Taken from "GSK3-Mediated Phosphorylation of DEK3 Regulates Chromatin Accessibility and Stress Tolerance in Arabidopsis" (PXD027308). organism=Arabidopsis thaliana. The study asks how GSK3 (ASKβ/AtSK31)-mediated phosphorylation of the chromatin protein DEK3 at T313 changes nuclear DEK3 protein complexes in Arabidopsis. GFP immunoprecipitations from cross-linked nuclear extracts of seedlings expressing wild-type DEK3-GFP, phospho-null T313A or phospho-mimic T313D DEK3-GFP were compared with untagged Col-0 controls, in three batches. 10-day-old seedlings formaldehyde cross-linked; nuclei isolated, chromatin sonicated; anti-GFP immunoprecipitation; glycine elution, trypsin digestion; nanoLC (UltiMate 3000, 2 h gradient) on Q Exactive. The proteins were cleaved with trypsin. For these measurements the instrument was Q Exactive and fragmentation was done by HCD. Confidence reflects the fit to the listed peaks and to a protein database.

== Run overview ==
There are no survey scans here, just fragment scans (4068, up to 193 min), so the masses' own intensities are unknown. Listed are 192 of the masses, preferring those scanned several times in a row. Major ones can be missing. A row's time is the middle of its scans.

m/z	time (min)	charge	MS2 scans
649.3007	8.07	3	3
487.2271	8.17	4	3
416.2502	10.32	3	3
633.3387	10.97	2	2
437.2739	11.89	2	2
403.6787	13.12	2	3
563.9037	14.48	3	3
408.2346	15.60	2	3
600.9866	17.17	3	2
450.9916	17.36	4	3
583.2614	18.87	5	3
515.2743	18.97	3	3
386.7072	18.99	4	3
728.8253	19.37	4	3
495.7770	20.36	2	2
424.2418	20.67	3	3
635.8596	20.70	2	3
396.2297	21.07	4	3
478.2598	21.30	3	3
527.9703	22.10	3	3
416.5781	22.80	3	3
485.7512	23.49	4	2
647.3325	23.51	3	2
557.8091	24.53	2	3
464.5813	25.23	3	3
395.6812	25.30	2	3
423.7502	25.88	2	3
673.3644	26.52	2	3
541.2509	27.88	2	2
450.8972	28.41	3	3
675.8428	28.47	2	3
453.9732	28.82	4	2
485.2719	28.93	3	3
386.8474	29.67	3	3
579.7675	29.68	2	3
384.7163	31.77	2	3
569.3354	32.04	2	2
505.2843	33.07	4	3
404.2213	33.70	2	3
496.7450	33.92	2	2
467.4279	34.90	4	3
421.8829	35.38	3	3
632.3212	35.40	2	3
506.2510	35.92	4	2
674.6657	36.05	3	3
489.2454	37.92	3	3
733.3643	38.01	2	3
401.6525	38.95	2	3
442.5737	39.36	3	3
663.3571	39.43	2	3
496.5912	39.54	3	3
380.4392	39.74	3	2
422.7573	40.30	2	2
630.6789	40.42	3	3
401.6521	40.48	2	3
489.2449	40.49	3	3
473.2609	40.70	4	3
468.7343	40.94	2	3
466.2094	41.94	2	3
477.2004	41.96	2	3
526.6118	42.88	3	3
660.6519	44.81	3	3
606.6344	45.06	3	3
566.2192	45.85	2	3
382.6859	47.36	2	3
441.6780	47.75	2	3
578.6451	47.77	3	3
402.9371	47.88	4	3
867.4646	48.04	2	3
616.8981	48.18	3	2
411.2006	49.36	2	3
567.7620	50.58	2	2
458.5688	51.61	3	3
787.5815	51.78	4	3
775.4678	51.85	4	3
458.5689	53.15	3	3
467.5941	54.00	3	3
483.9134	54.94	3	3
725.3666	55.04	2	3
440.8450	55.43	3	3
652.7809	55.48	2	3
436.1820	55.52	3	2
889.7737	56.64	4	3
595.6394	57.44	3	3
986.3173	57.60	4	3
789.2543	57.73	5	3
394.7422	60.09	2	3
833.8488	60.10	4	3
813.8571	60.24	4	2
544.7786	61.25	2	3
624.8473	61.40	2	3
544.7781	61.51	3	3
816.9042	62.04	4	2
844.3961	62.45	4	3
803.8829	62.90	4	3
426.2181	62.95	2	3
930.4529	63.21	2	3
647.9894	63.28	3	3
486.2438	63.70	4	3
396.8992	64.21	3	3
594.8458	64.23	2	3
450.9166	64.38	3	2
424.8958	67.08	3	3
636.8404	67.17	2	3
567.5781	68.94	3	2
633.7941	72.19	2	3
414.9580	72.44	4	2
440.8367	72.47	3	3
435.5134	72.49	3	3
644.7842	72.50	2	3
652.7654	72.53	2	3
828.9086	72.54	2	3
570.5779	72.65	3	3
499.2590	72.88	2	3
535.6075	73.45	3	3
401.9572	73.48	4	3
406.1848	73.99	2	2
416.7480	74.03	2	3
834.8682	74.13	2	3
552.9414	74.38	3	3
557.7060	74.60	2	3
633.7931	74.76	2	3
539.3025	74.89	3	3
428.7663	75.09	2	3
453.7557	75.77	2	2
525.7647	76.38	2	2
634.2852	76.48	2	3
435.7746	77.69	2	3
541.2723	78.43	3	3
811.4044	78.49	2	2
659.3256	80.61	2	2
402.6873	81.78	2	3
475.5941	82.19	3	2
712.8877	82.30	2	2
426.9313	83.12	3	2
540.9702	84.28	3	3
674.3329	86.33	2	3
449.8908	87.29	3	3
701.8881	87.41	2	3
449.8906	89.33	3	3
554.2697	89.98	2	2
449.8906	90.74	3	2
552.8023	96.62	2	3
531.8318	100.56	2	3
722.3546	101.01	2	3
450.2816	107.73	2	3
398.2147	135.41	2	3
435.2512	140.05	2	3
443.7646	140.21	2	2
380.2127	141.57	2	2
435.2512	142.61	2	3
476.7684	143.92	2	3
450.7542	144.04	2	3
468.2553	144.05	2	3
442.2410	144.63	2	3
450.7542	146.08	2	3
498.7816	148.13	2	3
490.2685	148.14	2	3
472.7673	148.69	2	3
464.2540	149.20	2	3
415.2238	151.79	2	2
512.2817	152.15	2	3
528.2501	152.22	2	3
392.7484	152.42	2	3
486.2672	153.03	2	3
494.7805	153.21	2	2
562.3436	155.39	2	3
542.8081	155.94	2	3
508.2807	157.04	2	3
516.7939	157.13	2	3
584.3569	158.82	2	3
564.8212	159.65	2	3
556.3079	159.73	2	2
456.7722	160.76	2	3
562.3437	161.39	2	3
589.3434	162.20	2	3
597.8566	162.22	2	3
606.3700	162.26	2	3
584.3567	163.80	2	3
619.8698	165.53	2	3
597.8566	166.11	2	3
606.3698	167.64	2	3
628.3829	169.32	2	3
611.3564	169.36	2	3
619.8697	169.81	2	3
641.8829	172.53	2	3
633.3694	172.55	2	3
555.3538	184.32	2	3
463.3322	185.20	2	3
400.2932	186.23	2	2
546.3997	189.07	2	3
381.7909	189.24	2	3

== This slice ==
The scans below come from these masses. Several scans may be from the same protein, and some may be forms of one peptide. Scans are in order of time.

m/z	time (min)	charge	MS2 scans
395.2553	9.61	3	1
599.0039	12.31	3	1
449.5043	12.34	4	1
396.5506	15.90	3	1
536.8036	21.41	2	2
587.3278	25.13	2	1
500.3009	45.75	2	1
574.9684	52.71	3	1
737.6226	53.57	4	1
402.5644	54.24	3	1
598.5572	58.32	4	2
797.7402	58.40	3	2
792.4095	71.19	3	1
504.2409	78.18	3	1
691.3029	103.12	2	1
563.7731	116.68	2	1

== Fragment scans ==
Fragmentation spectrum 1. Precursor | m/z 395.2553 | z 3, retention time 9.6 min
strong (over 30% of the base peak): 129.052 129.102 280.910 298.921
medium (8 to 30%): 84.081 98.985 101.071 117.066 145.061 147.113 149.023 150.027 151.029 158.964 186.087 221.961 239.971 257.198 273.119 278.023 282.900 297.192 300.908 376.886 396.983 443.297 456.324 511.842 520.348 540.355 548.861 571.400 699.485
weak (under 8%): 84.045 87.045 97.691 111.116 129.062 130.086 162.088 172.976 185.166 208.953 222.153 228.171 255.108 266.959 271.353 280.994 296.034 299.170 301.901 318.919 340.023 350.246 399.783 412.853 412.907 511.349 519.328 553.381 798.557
Fragment ions: 147.113 y1 +K; 443.297 y4 +PAK; 222.153 y4 2+; 571.400 y5 +K; 699.485 y6 +K; 350.246 y6 2+; 798.557 y7 +V; 399.783 y7 2+; 456.324 y8 2+ +I; 520.348 y9 2+ +Q; 548.861 y10 2+ +G; 145.061 b2 +SG; 273.119 b3 +Q; 519.328 b10 2+; 129.102 y1-H2O; 130.086 y1-NH3; 257.198 y2-H2O; 511.842 y9-NH3 2+; 540.355 y10-NH3 2+; 255.108 b3-H2O; 117.066 a2; 297.192 int KPA; 299.170 int GQI; 84.045 immonium Q-NH3; 84.081 immonium K-NH3; 101.071 immonium Q
Peptide: SGQIVKKPAKK
Estimated confidence: 99%
Protein: Large ribosomal subunit protein uL23y (RPL23AB, Q9M3C3)

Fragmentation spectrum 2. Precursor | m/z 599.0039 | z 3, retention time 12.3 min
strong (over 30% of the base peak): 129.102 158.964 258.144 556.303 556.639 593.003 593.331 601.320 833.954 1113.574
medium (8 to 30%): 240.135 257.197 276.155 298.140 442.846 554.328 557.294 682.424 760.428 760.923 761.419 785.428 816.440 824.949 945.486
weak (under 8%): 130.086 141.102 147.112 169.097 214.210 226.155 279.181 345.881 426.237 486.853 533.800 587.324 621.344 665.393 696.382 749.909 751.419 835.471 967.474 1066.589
Fragment ions: 147.112 y1 +K; 276.155 y2 +E; 601.320 y5 +PVE; 945.486 y8 +SEK; 1113.574 y10 +PA; 557.294 y10 2+; 621.344 y11 2+ +K; 749.909 y13 2+ +EK; 785.428 y14 2+ +A; 833.954 y15 2+ +P; 556.303 y15 3+; 226.155 b2 +KP; 426.237 b4 +AE; 554.328 b5 +K; 682.424 b6 +K; 1066.589 b10; 533.800 b10 2+; 760.428 b14 2+; 824.949 b15 2+ +E; 129.102 y1-H2O; 130.086 y1-NH3; 258.144 y2-H2O; 279.181 b3-H2O; 665.393 b6-NH3; 751.419 b14-H2O 2+; 816.440 b15-NH3 2+; 593.003 precursor-H2O 3+; 593.331 precursor-NH3 3+; 141.102 int PA-CO; 169.097 int PA; 257.197 int KK; 298.140 int PAE; 556.639 y15 3+ isotope; 760.923 b14 2+ isotope; 761.419 b14 2+ 2nd isotope
Peptide: KPAEKKPASEKPVEEK
Estimated confidence: 99%
Protein: Histone H2B.11 (At5g59910, P40283)

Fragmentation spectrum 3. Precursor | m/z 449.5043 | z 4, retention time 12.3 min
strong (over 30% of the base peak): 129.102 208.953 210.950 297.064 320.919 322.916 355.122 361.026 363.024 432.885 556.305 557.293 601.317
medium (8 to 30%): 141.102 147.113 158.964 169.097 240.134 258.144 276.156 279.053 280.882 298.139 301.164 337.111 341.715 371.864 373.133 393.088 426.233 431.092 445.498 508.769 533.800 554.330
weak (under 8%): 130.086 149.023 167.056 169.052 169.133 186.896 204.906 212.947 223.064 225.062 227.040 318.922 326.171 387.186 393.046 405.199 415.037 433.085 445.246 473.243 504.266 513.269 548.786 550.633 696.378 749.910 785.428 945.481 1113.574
The same neutral mass as scan 2, at another charge and at about the same time. Shared peaks include that scan's y2, y5, y8, y10, y10 2+, y13 2+, y14 2+ and y15 3+.
Fragment ions: 147.113 y1 +K; 276.156 y2 +E; 405.199 y3 +E; 504.266 y4 +V; 601.317 y5 +P; 301.164 y5 2+; 945.481 y8 +SEK; 473.243 y8 2+; 508.769 y9 2+ +A; 1113.574 y10 +P; 557.293 y10 2+; 371.864 y10 3+; 749.910 y13 2+ +EKK; 785.428 y14 2+ +A; 556.305 y15 3+ +P; 426.233 b4; 554.330 b5 +K; 341.715 b6 2+ +K; 533.800 b10 2+; 129.102 y1-H2O; 130.086 y1-NH3; 258.144 y2-H2O; 387.186 y3-H2O; 548.786 y10-NH3 2+; 445.246 precursor-NH3 4+; 298.139 int PAE; 326.171 int PVE; 513.269 int PASEK
Peptide: KPAEKKPASEKPVEEK
Estimated confidence: 99%
Protein: Histone H2B.11 (At5g59910, P40283)

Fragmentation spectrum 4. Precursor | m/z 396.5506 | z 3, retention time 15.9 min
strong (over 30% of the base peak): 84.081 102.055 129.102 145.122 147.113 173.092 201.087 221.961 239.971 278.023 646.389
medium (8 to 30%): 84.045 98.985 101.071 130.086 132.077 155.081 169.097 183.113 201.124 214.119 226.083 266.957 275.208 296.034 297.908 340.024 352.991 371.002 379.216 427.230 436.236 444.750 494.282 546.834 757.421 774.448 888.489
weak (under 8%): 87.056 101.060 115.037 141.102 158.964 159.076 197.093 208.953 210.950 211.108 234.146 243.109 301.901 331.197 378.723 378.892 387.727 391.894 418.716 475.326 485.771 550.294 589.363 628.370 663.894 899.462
Fragment ions: 147.113 y1 +K; 275.208 y2 +K; 475.326 y4 +TV; 589.363 y5 +N; 646.389 y6 +G; 774.448 y7 +Q; 387.727 y7 2+; 888.489 y8 +N; 444.750 y8 2+; 494.282 y9 2+ +V; 201.087 b2 +AE; 129.102 y1-H2O; 130.086 y1-NH3; 757.421 y7-NH3; 378.723 y7-H2O 2+; 379.216 y7-NH3 2+; 436.236 y8-NH3 2+; 485.771 y9-NH3 2+; 550.294 y10-NH3 2+; 173.092 a2; 84.045 immonium E-H2O; 84.081 immonium K-NH3; 87.056 immonium N; 101.071 immonium Q; 102.055 immonium E
Peptide: AEVNQGNTVKK
Estimated confidence: 99%
Protein: Large ribosomal subunit protein uL22c (rpl22, P56795)

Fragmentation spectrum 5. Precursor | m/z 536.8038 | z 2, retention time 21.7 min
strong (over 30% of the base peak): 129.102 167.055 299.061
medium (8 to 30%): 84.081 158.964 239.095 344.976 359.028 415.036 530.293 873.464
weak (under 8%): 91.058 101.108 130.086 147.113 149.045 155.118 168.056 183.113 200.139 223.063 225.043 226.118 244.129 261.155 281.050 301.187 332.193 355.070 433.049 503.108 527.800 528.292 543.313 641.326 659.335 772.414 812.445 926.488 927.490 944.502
Fragment ions: 147.113 y1 +K; 261.155 y2 +N; 332.193 y3 +A; 530.293 y5 +PT; 659.335 y6 +E; 772.414 y7 +I; 873.464 y8 +T; 944.502 y9 +A; 200.139 b2 +KA; 301.187 b3 +T; 543.313 b5 +IE; 812.445 b8 +PTA; 926.488 b9 +N; 129.102 y1-H2O; 130.086 y1-NH3; 244.129 y2-NH3; 641.326 y6-H2O; 183.113 b2-NH3; 101.108 a1; 527.800 precursor-H2O 2+; 528.292 precursor-NH3 2+; 84.081 immonium K-NH3
Peptide: KATIEPTANK
Estimated confidence: 99%
Protein: DEK domain-containing chromatin-associated protein 3 (DEK3, Q9SUA1)

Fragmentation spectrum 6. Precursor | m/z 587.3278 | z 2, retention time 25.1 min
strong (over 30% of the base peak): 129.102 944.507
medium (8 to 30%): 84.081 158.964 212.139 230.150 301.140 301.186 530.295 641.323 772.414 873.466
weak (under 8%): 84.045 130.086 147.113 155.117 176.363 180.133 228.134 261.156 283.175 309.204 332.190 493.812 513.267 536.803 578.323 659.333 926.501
Compared with scan 5, the neutral mass is about 101.05 Da heavier. Shared peaks include that scan's y1, y2, y3, y5, y6, y7, y8 and y9. Moved by the same mass: scan 5's b2 to 301.186 (b3 here).
Fragment ions: 147.113 y1 +K; 261.156 y2 +N; 332.190 y3 +A; 530.295 y5 +PT; 659.333 y6 +E; 772.414 y7 +I; 873.466 y8 +T; 944.507 y9 +A; 536.803 y10 2+ +K; 230.150 b2 +TK; 301.186 b3 +A; 129.102 y1-H2O; 130.086 y1-NH3; 513.267 y5-NH3; 641.323 y6-H2O; 926.501 y9-H2O; 212.139 b2-H2O; 283.175 b3-H2O; 578.323 precursor-H2O 2+; 84.045 immonium E-H2O; 84.081 immonium K-NH3
Peptide: TKATIEPTANK
Estimated confidence: 99%
Protein: DEK domain-containing chromatin-associated protein 3 (DEK3, Q9SUA1)

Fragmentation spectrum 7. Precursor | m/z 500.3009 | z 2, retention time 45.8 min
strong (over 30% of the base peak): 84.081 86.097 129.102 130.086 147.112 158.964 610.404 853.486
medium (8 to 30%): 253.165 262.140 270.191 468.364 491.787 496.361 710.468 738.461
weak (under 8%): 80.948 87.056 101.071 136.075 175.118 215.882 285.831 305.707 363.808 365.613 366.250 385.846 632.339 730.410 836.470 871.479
Fragment ions: 147.112 y1 +K; 262.140 y2 +D; 730.410 y6; 270.191 b2 +IR; 496.361 b4 +LI; 610.404 b5 +N; 305.707 b5 2+; 738.461 b6 +Q; 853.486 b7 +D; 129.102 y1-H2O; 130.086 y1-NH3; 253.165 b2-NH3; 366.250 b3-NH3; 836.470 b7-NH3; 468.364 a4; 710.468 a6; 491.787 precursor-NH3 2+; 84.081 immonium K-NH3; 86.097 immonium L/I; 87.056 immonium N; 101.071 immonium Q
Peptide: IRLINQDK
Estimated confidence: 98%
Protein: Large ribosomal subunit protein uL18z (RPL5A, Q8LBI1) (or a close relative)

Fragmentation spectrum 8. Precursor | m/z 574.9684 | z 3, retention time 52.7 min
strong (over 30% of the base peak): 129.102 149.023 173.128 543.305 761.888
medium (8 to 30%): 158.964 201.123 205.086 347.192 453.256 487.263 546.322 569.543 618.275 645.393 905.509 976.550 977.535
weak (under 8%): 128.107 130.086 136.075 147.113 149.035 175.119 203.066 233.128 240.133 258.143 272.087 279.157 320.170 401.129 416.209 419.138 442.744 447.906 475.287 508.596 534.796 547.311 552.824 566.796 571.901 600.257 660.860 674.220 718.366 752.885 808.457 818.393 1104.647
Fragment ions: 147.113 y1 +K; 347.192 y3 +AE; 475.287 y4 +K; 546.322 y5 +A; 645.393 y6 +V; 808.457 y7 +Y; 905.509 y8 +P; 453.256 y8 2+; 976.550 y9 +A; 1104.647 y10 +K; 552.824 y10 2+; 660.860 y12 2+ +SE; 718.366 y13 2+ +D; 761.888 y14 2+ +S; 201.123 b2 +SL; 818.393 b8; 129.102 y1-H2O; 130.086 y1-NH3; 258.143 y2-H2O; 752.885 y14-H2O 2+; 173.128 a2; 203.066 int SD; 419.138 int SDSE; 136.075 immonium Y
Peptide: SLSDSEKAPYVAKAEK
Estimated confidence: 99%
Protein: High mobility group B protein 2 (HMGB2, O49596)

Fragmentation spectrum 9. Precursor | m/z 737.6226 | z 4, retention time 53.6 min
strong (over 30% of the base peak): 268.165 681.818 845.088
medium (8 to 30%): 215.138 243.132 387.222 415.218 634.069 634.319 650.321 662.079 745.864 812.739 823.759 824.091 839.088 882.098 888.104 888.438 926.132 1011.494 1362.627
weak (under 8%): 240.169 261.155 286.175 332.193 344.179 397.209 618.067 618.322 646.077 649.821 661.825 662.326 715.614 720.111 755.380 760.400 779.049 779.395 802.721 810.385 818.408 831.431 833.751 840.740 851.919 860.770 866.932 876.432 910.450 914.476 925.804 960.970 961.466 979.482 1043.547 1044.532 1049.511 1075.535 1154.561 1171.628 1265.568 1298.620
Fragment ions: 261.155 y3 +GGK; 332.193 y4 +A; 760.400 y8; 831.431 y9 +A; 1049.511 y11 +AM[+15.9949]; 1265.568 y13 +SE; 1362.627 y14 +P; 681.818 y14 2+; 745.864 y15 2+ +K; 810.385 y16 2+ +E; 866.932 y17 2+ +L; 910.450 y18 2+ +S; 960.970 y19 2+ +T; 1011.494 y20 2+ +T; 1075.535 y21 2+ +K; 755.380 y22 3+ +N; 779.049 y23 3+ +A; 812.739 y24 3+ +T; 845.088 y25 3+ +P; 888.104 y26 3+ +E; 925.804 y27 3+ +I; 286.175 b3 +ATI; 415.218 b4 +E; 649.821 y14-CH4SO 2+; 1043.547 y21-CH4SO 2+; 268.165 b3-H2O; 397.209 b4-H2O; 387.222 a4; 215.138 int TI; 243.132 int IE; 344.179 int TIE; 650.321 y14-CH4SO 2+ isotope; 888.438 y26 3+ isotope; 961.466 y19 2+ isotope
Peptide: ATIEPTANKTTSLEKPSEAM[+15.9949]AGKENAGGK
Estimated confidence: 99%
Protein: DEK domain-containing chromatin-associated protein 3 (DEK3, Q9SUA1)

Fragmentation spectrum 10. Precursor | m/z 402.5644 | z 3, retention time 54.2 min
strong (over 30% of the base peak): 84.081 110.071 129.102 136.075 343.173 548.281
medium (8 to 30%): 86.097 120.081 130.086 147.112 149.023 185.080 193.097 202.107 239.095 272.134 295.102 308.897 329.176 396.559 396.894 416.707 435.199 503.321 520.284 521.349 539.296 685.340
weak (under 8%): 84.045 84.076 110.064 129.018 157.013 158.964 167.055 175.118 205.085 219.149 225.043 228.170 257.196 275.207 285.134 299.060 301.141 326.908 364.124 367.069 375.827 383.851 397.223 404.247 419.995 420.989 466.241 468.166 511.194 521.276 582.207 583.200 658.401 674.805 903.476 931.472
Fragment ions: 147.112 y1 +K; 275.207 y2 +K; 658.401 y5 +HFV; 272.134 b2 +RD; 435.199 b3 +Y; 548.281 b4 +L; 685.340 b5 +H; 343.173 b5 2+; 416.707 b6 2+ +F; 931.472 b7 +V; 466.241 b7 2+; 129.102 y1-H2O; 130.086 y1-NH3; 257.196 y2-H2O; 520.284 a4; 903.476 a7; 396.559 precursor-H2O 3+; 228.170 int VK; 285.134 int HF; 84.081 immonium K-NH3; 86.097 immonium L/I; 110.071 immonium H; 120.081 immonium F; 136.075 immonium Y; 396.894 precursor-H2O 3+ isotope
Peptide: RDYLHFVKK
Estimated confidence: 99%
Protein: Small ribosomal subunit protein uS17z (RPS11A, P16181) (or a close relative)

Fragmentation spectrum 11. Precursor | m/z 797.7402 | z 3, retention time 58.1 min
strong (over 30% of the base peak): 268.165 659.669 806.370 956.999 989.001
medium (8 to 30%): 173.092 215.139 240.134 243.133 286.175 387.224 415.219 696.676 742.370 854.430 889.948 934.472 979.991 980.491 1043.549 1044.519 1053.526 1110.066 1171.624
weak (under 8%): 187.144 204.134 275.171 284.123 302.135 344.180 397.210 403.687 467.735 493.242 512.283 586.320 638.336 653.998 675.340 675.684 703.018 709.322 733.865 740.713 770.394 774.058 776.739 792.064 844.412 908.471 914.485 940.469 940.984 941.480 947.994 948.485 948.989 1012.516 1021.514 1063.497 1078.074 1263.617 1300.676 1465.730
Relative to scan 9, this peptide measures about 556.26 Da lighter. Recurring here: scan 9's b3 and b4. Moved by the same mass: scan 9's y8 to 204.134 (y2 here), y9 to 275.171 (y3 here), y11 to 493.242 (y5 here), y13 to 709.322 (y7 here), y14 to 806.370 (y8 here).
Fragment ions: 204.134 y2 +GK; 275.171 y3 +A; 493.242 y5 +AM[+15.9949]; 709.322 y7 +SE; 806.370 y8 +P; 403.687 y8 2+; 934.472 y9 +K; 467.735 y9 2+; 1063.497 y10 +E; 1263.617 y12 +SL; 1465.730 y14 +TT; 854.430 y16 2+ +NK; 889.948 y17 2+ +A; 940.469 y18 2+ +T; 989.001 y19 2+ +P; 1053.526 y20 2+ +E; 1110.066 y21 2+ +I; 774.058 y22 3+ +T; 173.092 b2 +AT; 286.175 b3 +I; 415.219 b4 +E; 742.370 y8-CH4SO; 1300.676 y13-CH4SO; 956.999 y19-CH4SO 2+; 979.991 y19-H2O 2+; 980.491 y19-NH3 2+; 1021.514 y20-CH4SO 2+; 1044.519 y20-H2O 2+; 268.165 b3-H2O; 397.210 b4-H2O; 908.471 b9-H2O; 940.984 b18-H2O 2+; 941.480 b18-NH3 2+; 387.224 a4; 792.064 precursor-NH3 3+; 187.144 int TI-CO; 215.139 int TI; 243.133 int IE; 344.180 int TIE; 512.283 int PTANK
Peptide: ATIEPTANKTTSLEKPSEAM[+15.9949]AGK
Estimated confidence: 99%
Protein: DEK domain-containing chromatin-associated protein 3 (DEK3, Q9SUA1)

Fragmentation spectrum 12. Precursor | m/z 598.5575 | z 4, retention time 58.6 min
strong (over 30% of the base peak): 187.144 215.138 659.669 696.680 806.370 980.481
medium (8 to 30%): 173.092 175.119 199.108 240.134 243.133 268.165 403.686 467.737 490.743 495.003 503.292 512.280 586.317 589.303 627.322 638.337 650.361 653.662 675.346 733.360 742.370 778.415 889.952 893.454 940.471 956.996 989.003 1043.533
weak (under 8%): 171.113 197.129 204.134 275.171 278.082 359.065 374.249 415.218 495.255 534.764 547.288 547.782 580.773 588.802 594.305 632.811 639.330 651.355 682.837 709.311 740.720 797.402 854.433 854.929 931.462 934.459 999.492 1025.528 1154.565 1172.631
The same neutral mass as scan 11, in a different charge state and at about the same time. Shared peaks include that scan's y8, y8 2+, y9, y9 2+, y16 2+, y17 2+, y18 2+ and y19 2+.
Fragment ions: 204.134 y2 +GK; 275.171 y3 +A; 709.311 y7; 806.370 y8 +P; 403.686 y8 2+; 934.459 y9 +K; 467.737 y9 2+; 588.802 y11 2+ +LE; 682.837 y13 2+ +TS; 733.360 y14 2+ +T; 797.402 y15 2+ +K; 854.433 y16 2+ +N; 889.952 y17 2+ +A; 940.471 y18 2+ +T; 627.322 y18 3+; 989.003 y19 2+ +P; 659.669 y19 3+; 173.092 b2 +AT; 415.218 b4 +IE; 512.280 b5 +P; 742.370 y8-CH4SO; 931.462 y18-H2O 2+; 956.996 y19-CH4SO 2+; 980.481 y19-NH3 2+; 268.165 b3-H2O; 594.305 precursor-NH3 4+; 171.113 int PT-CO; 187.144 int TI-CO; 197.129 int TI-H2O; 199.108 int PT; 215.138 int TI; 243.133 int IE; 854.929 y16 2+ isotope
Peptide: ATIEPTANKTTSLEKPSEAM[+15.9949]AGK
Estimated confidence: 99%
Protein: DEK domain-containing chromatin-associated protein 3 (DEK3, Q9SUA1)

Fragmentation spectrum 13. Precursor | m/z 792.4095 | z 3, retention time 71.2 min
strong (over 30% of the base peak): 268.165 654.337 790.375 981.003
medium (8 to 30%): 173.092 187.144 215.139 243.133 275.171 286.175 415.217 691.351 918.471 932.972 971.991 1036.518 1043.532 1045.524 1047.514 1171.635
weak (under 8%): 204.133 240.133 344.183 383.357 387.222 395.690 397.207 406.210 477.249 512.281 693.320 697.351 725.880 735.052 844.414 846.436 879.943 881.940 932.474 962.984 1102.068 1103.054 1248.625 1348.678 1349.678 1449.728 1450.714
Compared with scan 11, the neutral mass is about 15.99 Da lighter. The peaks in common include that scan's b2, b3, b4, y2 and y3. Moved by the same mass, divided by the ion's charge: scan 11's y5 to 477.249, y7 to 693.320, y8 to 790.375, y8 2+ to 395.690, y9 to 918.471.
Fragment ions: 204.133 y2 +GK; 275.171 y3 +A; 406.210 y4 +M; 477.249 y5 +A; 693.320 y7 +SE; 790.375 y8 +P; 395.690 y8 2+; 918.471 y9 +K; 1047.514 y10 +E; 1348.678 y13 +TSL; 1449.728 y14 +T; 846.436 y16 2+ +NK; 932.474 y18 2+ +TA; 981.003 y19 2+ +P; 1045.524 y20 2+ +E; 697.351 y20 3+; 1102.068 y21 2+ +I; 173.092 b2 +AT; 286.175 b3 +I; 415.217 b4 +E; 971.991 y19-H2O 2+; 1036.518 y20-H2O 2+; 268.165 b3-H2O; 397.207 b4-H2O; 387.222 a4; 187.144 int TI-CO; 215.139 int TI; 243.133 int IE; 344.183 int TIE; 512.281 int PTANK; 932.972 y18 2+ isotope
Peptide: ATIEPTANKTTSLEKPSEAMAGK
Estimated confidence: 99%
Protein: DEK domain-containing chromatin-associated protein 3 (DEK3, Q9SUA1)

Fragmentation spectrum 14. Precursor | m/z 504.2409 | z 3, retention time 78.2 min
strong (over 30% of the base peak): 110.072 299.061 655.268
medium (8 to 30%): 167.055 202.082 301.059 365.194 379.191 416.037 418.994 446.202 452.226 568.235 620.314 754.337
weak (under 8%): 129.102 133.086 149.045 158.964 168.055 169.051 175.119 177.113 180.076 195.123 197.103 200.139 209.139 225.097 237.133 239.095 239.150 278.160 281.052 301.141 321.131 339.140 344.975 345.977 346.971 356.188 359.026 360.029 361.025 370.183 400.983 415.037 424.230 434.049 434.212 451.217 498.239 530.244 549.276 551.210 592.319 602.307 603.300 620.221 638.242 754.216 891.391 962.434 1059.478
Fragment ions: 175.119 y1 +R; 568.235 y4 +PC[+45.9877]F; 655.268 y5 +S; 754.337 y6 +V; 891.391 y7 +H; 446.202 y7 2+; 962.434 y8 +A; 1059.478 y9 +P; 530.244 y9 2+; 225.097 b2 +HS; 339.140 b3 +N; 452.226 b4 +I; 549.276 b5 +P; 620.314 b6 +A; 379.191 b7 2+ +H; 551.210 y4-NH3; 638.242 y5-NH3; 321.131 b3-H2O; 434.212 b4-H2O; 602.307 b6-H2O; 370.183 b7-H2O 2+; 197.103 a2; 424.230 a4; 592.319 a6; 498.239 precursor-H2O 3+; 202.082 int SN; 209.139 int HV-CO; 237.133 int HV; 110.072 immonium H
Peptide: HSNIPAHVSPC[+45.9877]FR
Estimated confidence: 90%
Protein: Small ribosomal subunit protein uS17z (RPS11A, P16181) (or a close relative)

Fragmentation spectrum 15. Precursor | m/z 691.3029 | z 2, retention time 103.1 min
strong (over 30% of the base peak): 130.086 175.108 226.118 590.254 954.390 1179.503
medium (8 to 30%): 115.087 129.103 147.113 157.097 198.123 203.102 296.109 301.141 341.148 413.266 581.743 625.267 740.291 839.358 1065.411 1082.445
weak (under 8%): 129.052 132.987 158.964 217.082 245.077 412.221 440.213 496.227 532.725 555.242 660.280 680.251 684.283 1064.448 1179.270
Fragment ions: 147.113 y1 +K; 296.109 y2 +C[+45.9877]; 496.227 y4 +SI; 625.267 y5 +E; 740.291 y6 +D; 839.358 y7 +V; 954.390 y8 +D; 1082.445 y9 +Q; 1179.503 y10 +P; 590.254 y10 2+; 203.102 b2 +TT; 129.103 y1-H2O; 130.086 y1-NH3; 532.725 y9-H2O 2+; 581.743 y10-NH3 2+; 175.108 a2; 198.123 int PQ-CO; 217.082 int ES; 226.118 int PQ; 245.077 int DE; 341.148 int PQD; 440.213 int PQDV; 555.242 int PQDVD; 684.283 int PQDVDE
Peptide: TTPQDVDESIC[+45.9877]K
Estimated confidence: 90%
Protein: Small ribosomal subunit protein uS15z (RPS13A, P59223)

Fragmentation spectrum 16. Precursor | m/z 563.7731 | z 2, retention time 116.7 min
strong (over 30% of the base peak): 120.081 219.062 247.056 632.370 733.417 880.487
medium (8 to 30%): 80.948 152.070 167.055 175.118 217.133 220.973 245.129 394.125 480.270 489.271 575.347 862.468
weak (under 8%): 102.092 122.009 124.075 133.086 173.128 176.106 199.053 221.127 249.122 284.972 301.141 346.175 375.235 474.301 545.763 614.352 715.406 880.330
Fragment ions: 175.118 y1 +R; 375.235 y3 +SI; 474.301 y4 +V; 575.347 y5 +T; 632.370 y6 +G; 733.417 y7 +T; 880.487 y8 +F; 489.271 y9 2+ +P; 247.056 b2 +C[+45.9877]P; 394.125 b3 +F; 715.406 y7-H2O; 862.468 y8-H2O; 480.270 y9-H2O 2+; 122.009 a1; 219.062 a2; 217.133 int PF-CO; 221.127 int FT-CO; 245.129 int PF; 249.122 int FT; 346.175 int PFT; 120.081 immonium F
Peptide: C[+45.9877]PFTGTVSIR
Estimated confidence: 90%
Protein: Small ribosomal subunit protein uS17z (RPS11A, P16181) (or a close relative)

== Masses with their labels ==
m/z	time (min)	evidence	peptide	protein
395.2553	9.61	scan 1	SGQIVKKPAKK	RPL23AB
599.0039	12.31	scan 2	KPAEKKPASEKPVEEK	At5g59910
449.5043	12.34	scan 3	KPAEKKPASEKPVEEK	At5g59910
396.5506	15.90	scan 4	AEVNQGNTVKK	rpl22
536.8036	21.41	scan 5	KATIEPTANK	DEK3
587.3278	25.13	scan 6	TKATIEPTANK	DEK3
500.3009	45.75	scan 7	IRLINQDK	RPL5A (or a close relative)
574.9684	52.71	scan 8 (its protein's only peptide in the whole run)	SLSDSEKAPYVAKAEK	HMGB2 (rests on one peptide)
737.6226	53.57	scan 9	ATIEPTANKTTSLEKPSEAM[+15.9949]AGKENAGGK	DEK3
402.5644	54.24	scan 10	RDYLHFVKK	RPS11A (or a close relative)
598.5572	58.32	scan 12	ATIEPTANKTTSLEKPSEAM[+15.9949]AGK	DEK3
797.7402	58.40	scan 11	ATIEPTANKTTSLEKPSEAM[+15.9949]AGK	DEK3
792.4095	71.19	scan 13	ATIEPTANKTTSLEKPSEAMAGK	DEK3
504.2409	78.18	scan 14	HSNIPAHVSPC[+45.9877]FR	RPS11A (or a close relative)
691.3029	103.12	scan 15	TTPQDVDESIC[+45.9877]K	RPS13A
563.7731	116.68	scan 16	C[+45.9877]PFTGTVSIR	RPS11A (or a close relative)

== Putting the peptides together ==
- Scans 5, 6, 9, 11, 12 and 13: 4 peptides of DEK domain-containing chromatin-associated protein 3 (DEK3, Q9SUA1). These scans cover residues 5-35 of its 763 residues.
- Scans 10, 14 and 16: 3 peptides of Small ribosomal subunit protein uS17z (RPS11A, P16181). These scans cover residues 59-68, 89-97 and 105-117 of its 160 residues. Each could also come from a close relative.